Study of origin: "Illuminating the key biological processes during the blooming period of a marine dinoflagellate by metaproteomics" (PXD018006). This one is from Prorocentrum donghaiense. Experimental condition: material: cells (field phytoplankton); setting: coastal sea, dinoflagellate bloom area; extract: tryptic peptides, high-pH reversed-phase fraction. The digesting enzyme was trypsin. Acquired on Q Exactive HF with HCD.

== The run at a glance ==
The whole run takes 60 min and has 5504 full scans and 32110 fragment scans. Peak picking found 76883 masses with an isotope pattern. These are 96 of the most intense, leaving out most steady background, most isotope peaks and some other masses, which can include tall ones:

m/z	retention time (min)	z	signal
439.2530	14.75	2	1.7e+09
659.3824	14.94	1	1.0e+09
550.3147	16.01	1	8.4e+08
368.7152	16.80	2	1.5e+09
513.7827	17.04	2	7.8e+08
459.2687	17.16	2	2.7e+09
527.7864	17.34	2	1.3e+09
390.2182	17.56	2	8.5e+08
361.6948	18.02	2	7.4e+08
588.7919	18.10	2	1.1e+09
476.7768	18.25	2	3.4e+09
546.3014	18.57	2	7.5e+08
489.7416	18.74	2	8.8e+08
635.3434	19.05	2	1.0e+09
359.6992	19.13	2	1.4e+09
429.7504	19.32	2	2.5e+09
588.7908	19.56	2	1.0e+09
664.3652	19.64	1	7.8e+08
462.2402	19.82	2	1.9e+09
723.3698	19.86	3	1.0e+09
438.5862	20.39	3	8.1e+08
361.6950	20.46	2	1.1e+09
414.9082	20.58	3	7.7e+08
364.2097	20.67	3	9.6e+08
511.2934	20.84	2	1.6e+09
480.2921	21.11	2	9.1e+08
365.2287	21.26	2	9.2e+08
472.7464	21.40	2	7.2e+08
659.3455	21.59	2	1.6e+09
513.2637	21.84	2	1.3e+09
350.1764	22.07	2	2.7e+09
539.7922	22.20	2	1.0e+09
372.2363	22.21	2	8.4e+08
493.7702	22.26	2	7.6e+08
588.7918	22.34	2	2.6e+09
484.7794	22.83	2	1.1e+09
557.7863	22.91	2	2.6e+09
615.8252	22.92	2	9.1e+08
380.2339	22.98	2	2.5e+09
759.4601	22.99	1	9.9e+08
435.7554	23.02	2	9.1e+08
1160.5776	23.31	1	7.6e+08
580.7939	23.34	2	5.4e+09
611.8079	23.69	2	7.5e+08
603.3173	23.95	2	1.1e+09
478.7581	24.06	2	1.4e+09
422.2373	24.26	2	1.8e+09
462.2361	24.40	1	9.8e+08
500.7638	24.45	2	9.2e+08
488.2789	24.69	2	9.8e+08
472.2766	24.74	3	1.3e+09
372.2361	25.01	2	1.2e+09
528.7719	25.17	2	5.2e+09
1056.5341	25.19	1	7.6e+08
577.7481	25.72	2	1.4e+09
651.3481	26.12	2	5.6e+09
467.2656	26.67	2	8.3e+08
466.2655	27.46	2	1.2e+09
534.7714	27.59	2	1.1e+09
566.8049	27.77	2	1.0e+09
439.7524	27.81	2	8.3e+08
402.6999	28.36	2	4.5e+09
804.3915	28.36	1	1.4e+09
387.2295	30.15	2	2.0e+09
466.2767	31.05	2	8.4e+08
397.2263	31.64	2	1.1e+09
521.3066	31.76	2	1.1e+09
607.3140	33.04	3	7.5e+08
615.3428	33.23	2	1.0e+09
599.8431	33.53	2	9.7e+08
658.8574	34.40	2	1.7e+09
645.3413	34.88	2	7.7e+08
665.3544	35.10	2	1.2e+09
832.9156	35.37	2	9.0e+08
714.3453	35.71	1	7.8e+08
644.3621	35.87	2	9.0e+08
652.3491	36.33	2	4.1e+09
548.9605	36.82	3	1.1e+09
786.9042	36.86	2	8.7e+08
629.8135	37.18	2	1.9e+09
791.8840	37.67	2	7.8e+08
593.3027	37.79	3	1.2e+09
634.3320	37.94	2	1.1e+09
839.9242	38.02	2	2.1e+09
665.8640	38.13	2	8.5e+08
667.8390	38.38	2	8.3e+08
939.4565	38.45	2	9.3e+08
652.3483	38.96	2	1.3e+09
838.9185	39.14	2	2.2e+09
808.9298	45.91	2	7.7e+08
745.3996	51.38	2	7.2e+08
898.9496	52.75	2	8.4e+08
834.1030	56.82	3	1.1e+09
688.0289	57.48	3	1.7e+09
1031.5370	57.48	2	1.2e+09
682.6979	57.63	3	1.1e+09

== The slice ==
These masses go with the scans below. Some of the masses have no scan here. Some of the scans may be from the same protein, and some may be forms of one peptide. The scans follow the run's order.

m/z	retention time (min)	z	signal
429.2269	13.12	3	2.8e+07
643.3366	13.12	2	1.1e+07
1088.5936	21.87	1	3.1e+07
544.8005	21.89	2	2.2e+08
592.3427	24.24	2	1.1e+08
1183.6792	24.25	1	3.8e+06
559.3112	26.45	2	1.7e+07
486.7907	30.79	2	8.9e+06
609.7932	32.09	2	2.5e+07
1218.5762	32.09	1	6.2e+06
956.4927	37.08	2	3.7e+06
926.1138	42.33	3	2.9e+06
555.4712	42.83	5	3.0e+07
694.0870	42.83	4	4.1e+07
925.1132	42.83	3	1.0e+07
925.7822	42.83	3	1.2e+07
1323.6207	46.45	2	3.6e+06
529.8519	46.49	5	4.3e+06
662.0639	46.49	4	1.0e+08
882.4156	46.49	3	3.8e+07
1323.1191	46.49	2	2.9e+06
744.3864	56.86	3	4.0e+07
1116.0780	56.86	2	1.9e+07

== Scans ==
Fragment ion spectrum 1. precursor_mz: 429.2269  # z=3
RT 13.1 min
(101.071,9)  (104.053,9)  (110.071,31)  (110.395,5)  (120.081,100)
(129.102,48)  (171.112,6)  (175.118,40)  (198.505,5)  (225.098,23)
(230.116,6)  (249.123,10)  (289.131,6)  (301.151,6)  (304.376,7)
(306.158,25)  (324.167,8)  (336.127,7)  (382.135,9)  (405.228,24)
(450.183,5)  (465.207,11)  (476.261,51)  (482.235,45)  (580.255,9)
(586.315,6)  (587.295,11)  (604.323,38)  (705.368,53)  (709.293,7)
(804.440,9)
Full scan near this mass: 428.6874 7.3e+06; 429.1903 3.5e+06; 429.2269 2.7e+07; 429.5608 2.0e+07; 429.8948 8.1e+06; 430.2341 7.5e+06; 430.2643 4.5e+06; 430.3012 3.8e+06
Matches: {"KESHVTQAVMR": "firm, 99%"}
Protein: a variant or close relative of RING-type E3 ubiquitin transferase (PCOR1329_LOCUS36497, A0ABN9T7Y9, Prorocentrum cordatum)
Fragment ions: {"y(1)": 175.118, "y(2)": 306.158, "y(3)": 405.228, "y(4)": 476.261, "y(5)": 604.323, "y(6)": 705.368, "y(7)": 804.440, "b(4)": 482.235, "y(2)-NH3": 289.131, "y(5)-NH3": 587.295, "b(4)-NH3": 465.207, "internal-AV": 171.112, "internal-SH": 225.098, "internal-TQA": 301.151, "internal-SHV": 324.167, "imm. Q": 101.071, "imm. M": 104.053, "imm. H": 110.071}

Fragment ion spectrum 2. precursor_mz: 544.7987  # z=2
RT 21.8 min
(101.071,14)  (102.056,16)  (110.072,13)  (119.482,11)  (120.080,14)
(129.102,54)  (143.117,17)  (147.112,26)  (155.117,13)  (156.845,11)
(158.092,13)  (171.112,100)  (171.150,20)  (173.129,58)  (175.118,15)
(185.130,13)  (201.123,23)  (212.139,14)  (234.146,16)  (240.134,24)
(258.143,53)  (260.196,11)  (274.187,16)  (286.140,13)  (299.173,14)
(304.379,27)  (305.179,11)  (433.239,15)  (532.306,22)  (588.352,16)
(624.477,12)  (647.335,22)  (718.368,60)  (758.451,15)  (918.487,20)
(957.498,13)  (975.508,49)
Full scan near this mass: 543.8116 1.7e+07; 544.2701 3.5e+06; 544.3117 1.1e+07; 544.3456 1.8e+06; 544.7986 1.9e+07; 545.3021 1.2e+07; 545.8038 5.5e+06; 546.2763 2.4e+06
Matches: {"IGSLADVQASK": "firm, 99%"}
Protein: RING-type E3 ubiquitin transferase (PCOR1329_LOCUS36497, A0ABN9T7Y9, Prorocentrum cordatum)
Fragment ions: {"y(1)": 147.112, "y(2)": 234.146, "y(3)": 305.179, "y(4)": 433.239, "y(5)": 532.306, "y(6)": 647.335, "y(7)": 718.368, "y(9)": 918.487, "y(10)": 975.508, "b(2)": 171.112, "b(3)": 258.143, "y(1)-H2O": 129.102, "y(10)-H2O": 957.498, "b(3)-H2O": 240.134, "a(2)": 143.117, "internal-SL-CO": 173.129, "internal-LA": 185.130, "internal-SL": 201.123, "internal-ADV": 286.140, "internal-VQA": 299.173, "imm. Q": 101.071}

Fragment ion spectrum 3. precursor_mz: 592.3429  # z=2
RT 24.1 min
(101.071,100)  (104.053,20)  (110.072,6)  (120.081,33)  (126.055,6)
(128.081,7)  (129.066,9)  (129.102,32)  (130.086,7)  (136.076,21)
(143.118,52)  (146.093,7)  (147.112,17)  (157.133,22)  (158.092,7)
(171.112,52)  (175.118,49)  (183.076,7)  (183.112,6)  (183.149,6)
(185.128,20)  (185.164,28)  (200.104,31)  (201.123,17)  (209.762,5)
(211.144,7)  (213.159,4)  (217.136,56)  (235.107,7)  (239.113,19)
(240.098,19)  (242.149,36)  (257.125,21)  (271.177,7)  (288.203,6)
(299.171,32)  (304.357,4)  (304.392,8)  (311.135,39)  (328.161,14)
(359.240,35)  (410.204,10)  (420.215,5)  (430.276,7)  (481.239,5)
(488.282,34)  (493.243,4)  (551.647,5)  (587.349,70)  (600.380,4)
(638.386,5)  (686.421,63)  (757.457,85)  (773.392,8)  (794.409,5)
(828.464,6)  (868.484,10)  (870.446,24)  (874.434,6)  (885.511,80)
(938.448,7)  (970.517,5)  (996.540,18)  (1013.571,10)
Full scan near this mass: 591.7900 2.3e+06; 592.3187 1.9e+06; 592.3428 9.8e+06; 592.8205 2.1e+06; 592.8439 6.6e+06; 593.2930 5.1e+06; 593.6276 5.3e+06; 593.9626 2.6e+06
Matches: {"VAQQAVVEAIR": "firm, 99%"}
Protein: Methyltransferase domain-containing protein (PCOR1329_LOCUS35167, A0ABN9T3K1, Prorocentrum cordatum)
Fragment ions: {"y(1)": 175.118, "y(2)": 288.203, "y(3)": 359.240, "y(4)": 488.282, "y(5)": 587.349, "y(6)": 686.421, "y(7)": 757.457, "y(8)": 885.511, "y(9)": 1013.571, "b(2)": 171.112, "b(3)": 299.171, "y(1)-NH3": 158.092, "y(8)-NH3": 868.484, "y(9)-NH3": 996.540, "b(4)-NH3": 410.204, "b(5)-NH3": 481.239, "a(2)": 143.118, "a(3)": 271.177, "internal-AI-CO": 157.133, "internal-AI": 185.128, "internal-AQ": 200.104, "internal-QQ": 257.125, "internal-AQQ": 328.161, "imm. Q": 101.071}

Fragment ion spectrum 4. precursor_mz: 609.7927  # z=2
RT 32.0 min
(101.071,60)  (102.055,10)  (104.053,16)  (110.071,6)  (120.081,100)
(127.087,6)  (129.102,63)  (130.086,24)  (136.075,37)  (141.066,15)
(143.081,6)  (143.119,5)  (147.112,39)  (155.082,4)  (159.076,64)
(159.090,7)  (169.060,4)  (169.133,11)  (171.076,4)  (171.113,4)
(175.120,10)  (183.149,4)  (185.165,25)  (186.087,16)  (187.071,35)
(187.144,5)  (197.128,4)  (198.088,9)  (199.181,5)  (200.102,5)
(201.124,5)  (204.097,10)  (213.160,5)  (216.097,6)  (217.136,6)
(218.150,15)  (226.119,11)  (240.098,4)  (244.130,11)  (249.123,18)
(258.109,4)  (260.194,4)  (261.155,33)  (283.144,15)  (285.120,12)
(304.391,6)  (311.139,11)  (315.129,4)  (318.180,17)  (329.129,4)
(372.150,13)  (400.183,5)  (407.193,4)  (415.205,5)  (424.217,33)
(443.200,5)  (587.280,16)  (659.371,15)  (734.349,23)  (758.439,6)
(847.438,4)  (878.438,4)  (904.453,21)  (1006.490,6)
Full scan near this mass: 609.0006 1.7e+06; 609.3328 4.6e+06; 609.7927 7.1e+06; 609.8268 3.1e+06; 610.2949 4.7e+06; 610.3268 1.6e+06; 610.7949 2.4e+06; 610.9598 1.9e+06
Matches: {"DAQGIFYYNK": "firm, 99%"}
Protein: WW domain-containing protein (PCOR1329_LOCUS5253, A0ABN9PTB5, Prorocentrum cordatum)
Fragment ions: {"y(1)": 147.112, "y(2)": 261.155, "y(3)": 424.217, "y(4)": 587.280, "y(5)": 734.349, "y(6)": 847.438, "y(7)": 904.453, "b(2)": 187.071, "b(3)": 315.129, "b(4)": 372.150, "y(1)-H2O": 129.102, "y(1)-NH3": 130.086, "y(2)-NH3": 244.130, "y(3)-NH3": 407.193, "b(2)-H2O": 169.060, "a(2)": 159.076, "internal-GI-CO": 143.119, "internal-GI": 171.113, "internal-QG": 186.087, "internal-AQ": 200.102, "internal-FY-CO": 283.144, "internal-FY": 311.139, "internal-GIF": 318.180, "imm. Q": 101.071, "imm. F": 120.081, "imm. Y": 136.075}

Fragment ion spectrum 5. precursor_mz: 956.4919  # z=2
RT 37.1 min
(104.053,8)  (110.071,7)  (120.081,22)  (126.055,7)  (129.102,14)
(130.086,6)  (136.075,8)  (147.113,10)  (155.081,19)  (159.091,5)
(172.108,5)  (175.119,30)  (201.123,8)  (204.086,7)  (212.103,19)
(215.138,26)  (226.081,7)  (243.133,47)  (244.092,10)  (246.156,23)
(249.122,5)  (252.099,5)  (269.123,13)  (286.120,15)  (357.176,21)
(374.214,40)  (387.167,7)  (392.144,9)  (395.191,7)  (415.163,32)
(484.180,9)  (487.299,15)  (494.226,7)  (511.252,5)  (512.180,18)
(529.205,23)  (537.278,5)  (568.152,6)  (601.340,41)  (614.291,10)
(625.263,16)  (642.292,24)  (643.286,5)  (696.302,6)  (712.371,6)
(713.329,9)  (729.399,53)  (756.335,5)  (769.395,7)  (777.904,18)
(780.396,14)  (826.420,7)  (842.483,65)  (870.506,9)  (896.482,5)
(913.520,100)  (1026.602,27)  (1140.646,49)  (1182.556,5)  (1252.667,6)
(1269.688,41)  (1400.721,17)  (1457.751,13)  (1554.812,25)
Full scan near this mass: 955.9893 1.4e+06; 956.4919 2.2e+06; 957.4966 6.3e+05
Matches: {"IENPGMENLALQNIQAR via the M+1 peak": "firm, 99%"}
Protein: Glutamine-dependent NAD(+) synthetase (PCOR1329_LOCUS68531, A0ABN9WQX5, Prorocentrum cordatum)
Fragment ions: {"y(1)": 175.119, "y(2)": 246.156, "y(3)": 374.214, "y(4)": 487.299, "y(5)": 601.340, "y(6)": 729.399, "y(7)": 842.483, "y(8)": 913.520, "y(9)": 1026.602, "y(10)": 1140.646, "y(11)": 1269.688, "y(12)": 1400.721, "y(13)": 1457.751, "y(14)": 1554.812, "y(14)^2+": 777.904, "b(2)": 243.133, "b(3)": 357.176, "b(5)": 511.252, "b(6)": 642.292, "y(6)-NH3": 712.371, "y(11)-NH3": 1252.667, "y(14)-NH3^2+": 769.395, "y(15)-NH3^2+": 826.420, "b(5)-NH3": 494.226, "b(6)-NH3": 625.263, "a(2)": 215.138, "a(6)": 614.291, "internal-PG": 155.081, "internal-NP": 212.103, "internal-EN-H2O": 226.081, "internal-EN": 244.092, "internal-NPG": 269.123, "internal-PGM": 286.120, "internal-PGME": 415.163, "internal-PGMEN": 529.205, "imm. M": 104.053}

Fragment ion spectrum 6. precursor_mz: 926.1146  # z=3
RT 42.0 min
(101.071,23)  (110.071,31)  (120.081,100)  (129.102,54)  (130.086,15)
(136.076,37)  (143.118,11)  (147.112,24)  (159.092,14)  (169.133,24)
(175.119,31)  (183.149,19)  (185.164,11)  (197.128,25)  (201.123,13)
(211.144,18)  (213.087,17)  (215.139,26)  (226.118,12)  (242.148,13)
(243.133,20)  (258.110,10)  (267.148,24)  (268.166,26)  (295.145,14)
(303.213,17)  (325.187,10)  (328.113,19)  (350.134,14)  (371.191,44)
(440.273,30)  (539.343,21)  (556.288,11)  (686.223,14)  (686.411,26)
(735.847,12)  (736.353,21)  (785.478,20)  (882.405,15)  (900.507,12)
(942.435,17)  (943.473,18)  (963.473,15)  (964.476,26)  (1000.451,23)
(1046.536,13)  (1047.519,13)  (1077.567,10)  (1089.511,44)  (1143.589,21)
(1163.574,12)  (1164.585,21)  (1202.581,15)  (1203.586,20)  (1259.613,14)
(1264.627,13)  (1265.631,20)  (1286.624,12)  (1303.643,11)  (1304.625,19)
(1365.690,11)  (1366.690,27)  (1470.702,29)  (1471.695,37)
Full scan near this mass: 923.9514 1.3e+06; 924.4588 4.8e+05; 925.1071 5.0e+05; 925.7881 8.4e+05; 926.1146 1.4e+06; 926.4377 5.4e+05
Matches: {"FFEDKGFGFITPEDGGEDVFVHRK via the M+3 peak": "good, 90%"}
Protein: CSD domain-containing protein (PCOR1329_LOCUS58015, A0ABN9VID6, Prorocentrum cordatum)
Fragment ions: {"y(1)": 147.112, "y(2)": 303.213, "y(3)": 440.273, "y(4)": 539.343, "y(5)": 686.411, "y(6)": 785.478, "y(7)": 900.507, "y(10)": 1143.589, "b(2)": 295.145, "y(1)-H2O": 129.102, "y(1)-NH3": 130.086, "y(17)-NH3^2+": 943.473, "y(23)-H2O^2+": 1304.625, "a(2)": 267.148, "imm. H": 110.071, "imm. F": 120.081}

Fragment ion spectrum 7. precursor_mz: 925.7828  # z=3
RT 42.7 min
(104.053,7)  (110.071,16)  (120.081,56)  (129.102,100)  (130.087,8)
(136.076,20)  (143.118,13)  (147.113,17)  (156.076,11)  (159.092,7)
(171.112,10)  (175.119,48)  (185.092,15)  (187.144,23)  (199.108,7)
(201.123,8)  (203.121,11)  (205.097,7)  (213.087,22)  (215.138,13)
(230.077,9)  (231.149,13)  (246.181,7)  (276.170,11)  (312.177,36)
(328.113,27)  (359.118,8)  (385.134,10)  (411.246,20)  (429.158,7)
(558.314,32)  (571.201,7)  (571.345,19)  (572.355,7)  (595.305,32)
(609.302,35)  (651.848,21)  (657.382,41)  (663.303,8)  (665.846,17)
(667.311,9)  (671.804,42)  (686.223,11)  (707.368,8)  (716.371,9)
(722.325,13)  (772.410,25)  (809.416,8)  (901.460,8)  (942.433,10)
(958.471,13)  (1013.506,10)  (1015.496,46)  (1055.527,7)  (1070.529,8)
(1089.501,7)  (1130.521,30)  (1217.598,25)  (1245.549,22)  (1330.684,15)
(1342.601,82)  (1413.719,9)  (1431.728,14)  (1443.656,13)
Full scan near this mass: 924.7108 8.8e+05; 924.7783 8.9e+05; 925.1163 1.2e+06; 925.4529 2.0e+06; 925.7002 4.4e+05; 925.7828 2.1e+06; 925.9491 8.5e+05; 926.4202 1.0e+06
Matches: {"KFFEDKGFGFITPEDGGEDVFVHR via the M+2 peak": "firm, 99%"}
Protein: CSD domain-containing protein (PCOR1329_LOCUS58015, A0ABN9VID6, Prorocentrum cordatum)
Fragment ions: {"y(1)": 175.119, "y(2)": 312.177, "y(3)": 411.246, "y(4)": 558.314, "y(5)": 657.382, "y(6)": 772.410, "y(7)": 901.460, "y(8)": 958.471, "y(9)": 1015.496, "y(10)": 1130.521, "b(2)": 276.170, "b(5)": 667.311, "internal-DGG": 230.077, "internal-EDGG": 359.118, "imm. H": 110.071, "imm. F": 120.081}

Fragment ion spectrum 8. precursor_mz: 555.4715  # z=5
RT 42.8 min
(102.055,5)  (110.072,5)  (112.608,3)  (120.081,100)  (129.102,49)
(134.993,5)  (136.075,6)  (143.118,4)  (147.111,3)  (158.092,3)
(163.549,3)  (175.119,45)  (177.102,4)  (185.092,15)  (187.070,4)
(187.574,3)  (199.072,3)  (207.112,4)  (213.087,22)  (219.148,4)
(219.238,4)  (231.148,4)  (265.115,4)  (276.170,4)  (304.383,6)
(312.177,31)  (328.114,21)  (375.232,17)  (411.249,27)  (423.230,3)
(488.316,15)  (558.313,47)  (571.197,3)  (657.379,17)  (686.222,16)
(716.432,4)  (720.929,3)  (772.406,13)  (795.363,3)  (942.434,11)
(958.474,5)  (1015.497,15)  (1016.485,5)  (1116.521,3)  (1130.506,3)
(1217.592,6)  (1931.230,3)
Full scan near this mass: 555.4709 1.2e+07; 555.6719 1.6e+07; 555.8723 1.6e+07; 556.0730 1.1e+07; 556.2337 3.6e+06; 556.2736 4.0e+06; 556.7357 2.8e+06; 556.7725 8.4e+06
Matches: {"KFFEDKGFGFITPEDGGEDVFVHR": "good, 90%"}
Protein: CSD domain-containing protein (PCOR1329_LOCUS58015, A0ABN9VID6, Prorocentrum cordatum)
Fragment ions: {"y(1)": 175.119, "y(2)": 312.177, "y(3)": 411.249, "y(4)": 558.313, "y(5)": 657.379, "y(6)": 772.406, "y(8)": 958.474, "y(9)": 1015.497, "y(10)": 1130.506, "b(2)": 276.170, "y(1)-NH3": 158.092, "internal-GE": 187.070, "imm. E": 102.055, "imm. H": 110.072, "imm. F": 120.081}

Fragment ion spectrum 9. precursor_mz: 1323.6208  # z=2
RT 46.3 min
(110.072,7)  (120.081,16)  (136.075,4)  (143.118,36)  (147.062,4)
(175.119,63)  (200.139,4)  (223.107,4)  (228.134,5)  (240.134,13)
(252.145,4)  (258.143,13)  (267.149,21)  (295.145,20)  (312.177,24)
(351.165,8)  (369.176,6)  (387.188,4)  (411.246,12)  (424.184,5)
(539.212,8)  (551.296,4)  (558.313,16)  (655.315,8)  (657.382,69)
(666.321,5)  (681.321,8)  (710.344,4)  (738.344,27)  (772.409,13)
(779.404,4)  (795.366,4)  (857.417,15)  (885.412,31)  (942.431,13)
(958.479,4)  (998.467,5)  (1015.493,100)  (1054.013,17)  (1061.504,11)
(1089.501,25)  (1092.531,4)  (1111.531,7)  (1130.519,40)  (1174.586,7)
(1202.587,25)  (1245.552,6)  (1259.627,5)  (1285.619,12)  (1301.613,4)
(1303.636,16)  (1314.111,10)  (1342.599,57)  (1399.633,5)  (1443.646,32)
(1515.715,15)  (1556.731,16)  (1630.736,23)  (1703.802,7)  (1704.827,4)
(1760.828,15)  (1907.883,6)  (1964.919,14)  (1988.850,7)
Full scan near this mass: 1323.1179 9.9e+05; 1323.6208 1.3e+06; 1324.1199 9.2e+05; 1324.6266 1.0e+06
Matches: {"FFEDKGFGFITPEDGGEDVFVHR via the M+1 peak": "firm, 98%"}
Protein: CSD domain-containing protein (PCOR1329_LOCUS58015, A0ABN9VID6, Prorocentrum cordatum)
Fragment ions: {"y(1)": 175.119, "y(2)": 312.177, "y(3)": 411.246, "y(4)": 558.313, "y(5)": 657.382, "y(6)": 772.409, "y(8)": 958.479, "y(9)": 1015.493, "y(10)": 1130.519, "y(19)^2+": 1054.013, "y(20)^2+": 1111.531, "b(2)": 295.145, "b(3)": 424.184, "b(4)": 539.212, "b(13)": 1515.715, "b(14)": 1630.736, "b(18)": 1988.850, "y(9)-NH3": 998.467, "a(2)": 267.149, "prec-H2O^2+": 1314.111, "imm. H": 110.072, "imm. F": 120.081}

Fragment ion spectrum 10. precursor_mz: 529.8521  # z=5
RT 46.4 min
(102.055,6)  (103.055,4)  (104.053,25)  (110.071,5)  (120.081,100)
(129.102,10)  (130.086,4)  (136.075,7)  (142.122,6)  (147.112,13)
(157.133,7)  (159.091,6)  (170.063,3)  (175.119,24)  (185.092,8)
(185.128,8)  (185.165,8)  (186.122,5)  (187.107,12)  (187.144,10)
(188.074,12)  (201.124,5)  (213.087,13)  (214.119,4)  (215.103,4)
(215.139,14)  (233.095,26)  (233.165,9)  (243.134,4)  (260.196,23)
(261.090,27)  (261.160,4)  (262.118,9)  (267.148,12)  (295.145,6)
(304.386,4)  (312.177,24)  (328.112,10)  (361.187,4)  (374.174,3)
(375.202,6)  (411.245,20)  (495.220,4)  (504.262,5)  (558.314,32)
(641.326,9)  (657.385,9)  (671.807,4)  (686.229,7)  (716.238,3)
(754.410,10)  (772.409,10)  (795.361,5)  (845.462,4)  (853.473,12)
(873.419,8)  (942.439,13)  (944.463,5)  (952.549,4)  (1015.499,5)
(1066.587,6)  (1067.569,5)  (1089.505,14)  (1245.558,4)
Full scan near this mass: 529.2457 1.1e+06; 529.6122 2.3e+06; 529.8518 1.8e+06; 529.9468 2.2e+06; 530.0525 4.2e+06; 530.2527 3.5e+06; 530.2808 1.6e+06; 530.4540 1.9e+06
Compared with scan 8, this peptide measures about 128.10 Da lighter. The peaks in common include scan 8's y(1), y(2), y(3), y(4), y(5), y(6) and y(9).
Matches: {"FFEDKGFGFITPEDGGEDVFVHR": "good, 90%"}
Protein: CSD domain-containing protein (PCOR1329_LOCUS58015, A0ABN9VID6, Prorocentrum cordatum)
Fragment ions: {"y(1)": 175.119, "y(2)": 312.177, "y(3)": 411.245, "y(4)": 558.314, "y(5)": 657.385, "y(6)": 772.409, "y(9)": 1015.499, "b(2)": 295.145, "a(2)": 267.148, "internal-GFG": 262.118, "imm. E": 102.055, "imm. H": 110.071, "imm. F": 120.081}

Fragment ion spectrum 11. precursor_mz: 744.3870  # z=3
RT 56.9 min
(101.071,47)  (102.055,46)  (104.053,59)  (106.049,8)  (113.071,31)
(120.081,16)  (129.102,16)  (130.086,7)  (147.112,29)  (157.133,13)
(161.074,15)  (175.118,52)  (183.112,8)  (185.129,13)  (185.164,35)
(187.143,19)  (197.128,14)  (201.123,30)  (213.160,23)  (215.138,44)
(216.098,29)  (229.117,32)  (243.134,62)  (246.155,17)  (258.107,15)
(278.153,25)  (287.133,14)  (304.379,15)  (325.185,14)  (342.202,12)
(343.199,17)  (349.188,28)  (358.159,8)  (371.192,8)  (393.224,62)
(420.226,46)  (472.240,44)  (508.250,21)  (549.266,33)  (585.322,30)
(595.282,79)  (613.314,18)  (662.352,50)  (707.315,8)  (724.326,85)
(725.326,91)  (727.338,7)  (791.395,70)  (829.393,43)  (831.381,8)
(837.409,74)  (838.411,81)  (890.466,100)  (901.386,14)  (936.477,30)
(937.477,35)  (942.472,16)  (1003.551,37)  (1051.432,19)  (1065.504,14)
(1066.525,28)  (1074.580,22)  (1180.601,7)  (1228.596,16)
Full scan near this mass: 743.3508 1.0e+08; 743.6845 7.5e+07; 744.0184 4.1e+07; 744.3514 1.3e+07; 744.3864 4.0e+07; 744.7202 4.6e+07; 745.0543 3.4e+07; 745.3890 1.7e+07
Matches: {"LTQEIEDLSQAIVEIEAAMK": "firm, 99%"}
Protein: Methyltransferase domain-containing protein (PCOR1329_LOCUS35167, A0ABN9T3K1, Prorocentrum cordatum)
Fragment ions: {"y(1)": 147.112, "y(2)": 278.153, "y(3)": 349.188, "y(4)": 420.226, "y(5)": 549.266, "y(6)": 662.352, "y(7)": 791.395, "y(8)": 890.466, "y(9)": 1003.551, "y(10)": 1074.580, "b(2)": 215.138, "b(3)": 343.199, "b(4)": 472.240, "b(5)": 585.322, "b(7)": 829.393, "b(8)": 942.472, "b(11)": 1228.596, "y(1)-H2O": 129.102, "y(1)-NH3": 130.086, "y(17)-NH3^2+": 936.477, "b(2)-H2O": 197.128, "b(3)-H2O": 325.185, "a(2)": 187.143, "internal-SQA": 287.133, "internal-IVE": 342.202, "internal-IED": 358.159, "internal-QEI": 371.192, "imm. Q": 101.071, "imm. E": 102.055, "imm. M": 104.053}

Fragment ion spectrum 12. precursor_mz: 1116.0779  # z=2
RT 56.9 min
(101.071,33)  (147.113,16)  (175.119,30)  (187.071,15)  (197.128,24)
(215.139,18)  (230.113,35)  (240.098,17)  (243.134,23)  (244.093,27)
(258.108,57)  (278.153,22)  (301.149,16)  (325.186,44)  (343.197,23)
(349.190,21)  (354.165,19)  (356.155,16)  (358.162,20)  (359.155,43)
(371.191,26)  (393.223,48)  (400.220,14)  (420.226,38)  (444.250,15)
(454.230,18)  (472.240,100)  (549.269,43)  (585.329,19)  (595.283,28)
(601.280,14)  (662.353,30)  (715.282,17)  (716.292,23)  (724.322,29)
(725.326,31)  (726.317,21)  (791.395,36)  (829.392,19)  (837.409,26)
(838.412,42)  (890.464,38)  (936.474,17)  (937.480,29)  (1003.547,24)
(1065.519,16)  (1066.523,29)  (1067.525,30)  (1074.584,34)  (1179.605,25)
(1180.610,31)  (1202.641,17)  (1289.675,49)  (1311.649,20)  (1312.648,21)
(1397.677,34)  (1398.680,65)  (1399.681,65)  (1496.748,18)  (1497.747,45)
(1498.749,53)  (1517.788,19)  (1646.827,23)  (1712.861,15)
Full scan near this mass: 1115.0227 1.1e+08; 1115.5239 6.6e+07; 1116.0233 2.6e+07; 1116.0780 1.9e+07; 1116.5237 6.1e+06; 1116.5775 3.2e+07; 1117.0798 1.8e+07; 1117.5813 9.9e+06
Same neutral mass as scan 11, in a different charge state and at about the same time. The peaks in common include scan 11's y(3), y(4), y(5), y(6), y(7), y(8), y(9) and y(10).
Matches: {"LTQEIEDLSQAIVEIEAAMK": "firm, 99%"}
Protein: Methyltransferase domain-containing protein (PCOR1329_LOCUS35167, A0ABN9T3K1, Prorocentrum cordatum)
Fragment ions: {"y(1)": 147.113, "y(2)": 278.153, "y(3)": 349.190, "y(4)": 420.226, "y(5)": 549.269, "y(6)": 662.353, "y(7)": 791.395, "y(8)": 890.464, "y(9)": 1003.547, "y(10)": 1074.584, "y(11)": 1202.641, "y(12)": 1289.675, "y(14)": 1517.788, "y(15)": 1646.827, "b(2)": 215.139, "b(3)": 343.197, "b(4)": 472.240, "b(5)": 585.329, "b(7)": 829.392, "y(17)-NH3^2+": 936.474, "b(2)-H2O": 197.128, "b(3)-H2O": 325.186, "b(4)-H2O": 454.230, "internal-IED": 358.162, "internal-TQE": 359.155, "internal-QEI": 371.191, "internal-LSQA": 400.220, "imm. Q": 101.071}

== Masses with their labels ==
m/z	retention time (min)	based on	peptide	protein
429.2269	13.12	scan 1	KESHVTQAVMR	a variant or close relative of RING-type E3 ubiquitin transferase (A0ABN9T7Y9)
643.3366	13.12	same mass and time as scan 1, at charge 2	KESHVTQAVMR	a variant or close relative of RING-type E3 ubiquitin transferase (A0ABN9T7Y9)
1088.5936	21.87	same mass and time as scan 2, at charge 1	IGSLADVQASK	RING-type E3 ubiquitin transferase (A0ABN9T7Y9)
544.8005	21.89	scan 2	IGSLADVQASK	RING-type E3 ubiquitin transferase (A0ABN9T7Y9)
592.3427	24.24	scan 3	VAQQAVVEAIR	Methyltransferase domain-containing protein (A0ABN9T3K1)
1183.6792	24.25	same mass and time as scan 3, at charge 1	VAQQAVVEAIR	Methyltransferase domain-containing protein (A0ABN9T3K1)
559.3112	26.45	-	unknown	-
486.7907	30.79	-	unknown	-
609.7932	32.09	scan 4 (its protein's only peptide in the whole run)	DAQGIFYYNK	WW domain-containing protein (A0ABN9PTB5) (rests on one peptide)
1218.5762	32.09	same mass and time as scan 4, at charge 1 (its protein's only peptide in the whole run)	DAQGIFYYNK	WW domain-containing protein (A0ABN9PTB5) (rests on one peptide)
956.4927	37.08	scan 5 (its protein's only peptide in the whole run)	IENPGMENLALQNIQAR via the M+1 peak	Glutamine-dependent NAD(+) synthetase (A0ABN9WQX5) (rests on one peptide)
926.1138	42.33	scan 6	FFEDKGFGFITPEDGGEDVFVHRK via the M+3 peak	CSD domain-containing protein (A0ABN9VID6)
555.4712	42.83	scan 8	KFFEDKGFGFITPEDGGEDVFVHR	CSD domain-containing protein (A0ABN9VID6)
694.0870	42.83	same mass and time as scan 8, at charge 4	KFFEDKGFGFITPEDGGEDVFVHR	CSD domain-containing protein (A0ABN9VID6)
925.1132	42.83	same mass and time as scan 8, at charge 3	KFFEDKGFGFITPEDGGEDVFVHR	CSD domain-containing protein (A0ABN9VID6)
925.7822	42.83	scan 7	KFFEDKGFGFITPEDGGEDVFVHR via the M+2 peak	CSD domain-containing protein (A0ABN9VID6)
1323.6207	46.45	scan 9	FFEDKGFGFITPEDGGEDVFVHR via the M+1 peak	CSD domain-containing protein (A0ABN9VID6)
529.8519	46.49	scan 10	FFEDKGFGFITPEDGGEDVFVHR	CSD domain-containing protein (A0ABN9VID6)
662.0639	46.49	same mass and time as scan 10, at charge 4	FFEDKGFGFITPEDGGEDVFVHR	CSD domain-containing protein (A0ABN9VID6)
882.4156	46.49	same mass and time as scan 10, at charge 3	FFEDKGFGFITPEDGGEDVFVHR	CSD domain-containing protein (A0ABN9VID6)
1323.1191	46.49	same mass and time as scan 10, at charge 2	FFEDKGFGFITPEDGGEDVFVHR	CSD domain-containing protein (A0ABN9VID6)
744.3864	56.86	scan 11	LTQEIEDLSQAIVEIEAAMK	Methyltransferase domain-containing protein (A0ABN9T3K1)
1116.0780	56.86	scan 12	LTQEIEDLSQAIVEIEAAMK	Methyltransferase domain-containing protein (A0ABN9T3K1)

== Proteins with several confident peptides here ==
- Scans 1 and 2: 2 peptides of RING-type E3 ubiquitin transferase (PCOR1329_LOCUS36497, A0ABN9T7Y9, Prorocentrum cordatum) or of its close relatives.
- Scans 3, 11 and 12: 2 peptides of Methyltransferase domain-containing protein (PCOR1329_LOCUS35167, A0ABN9T3K1, Prorocentrum cordatum). These scans cover residues 828-847 and 869-879 of its 1047 residues.
- Scans 6, 7, 8, 9 and 10: 3 peptides of CSD domain-containing protein (PCOR1329_LOCUS58015, A0ABN9VID6, Prorocentrum cordatum). These scans cover residues 221-245 of its 313 residues.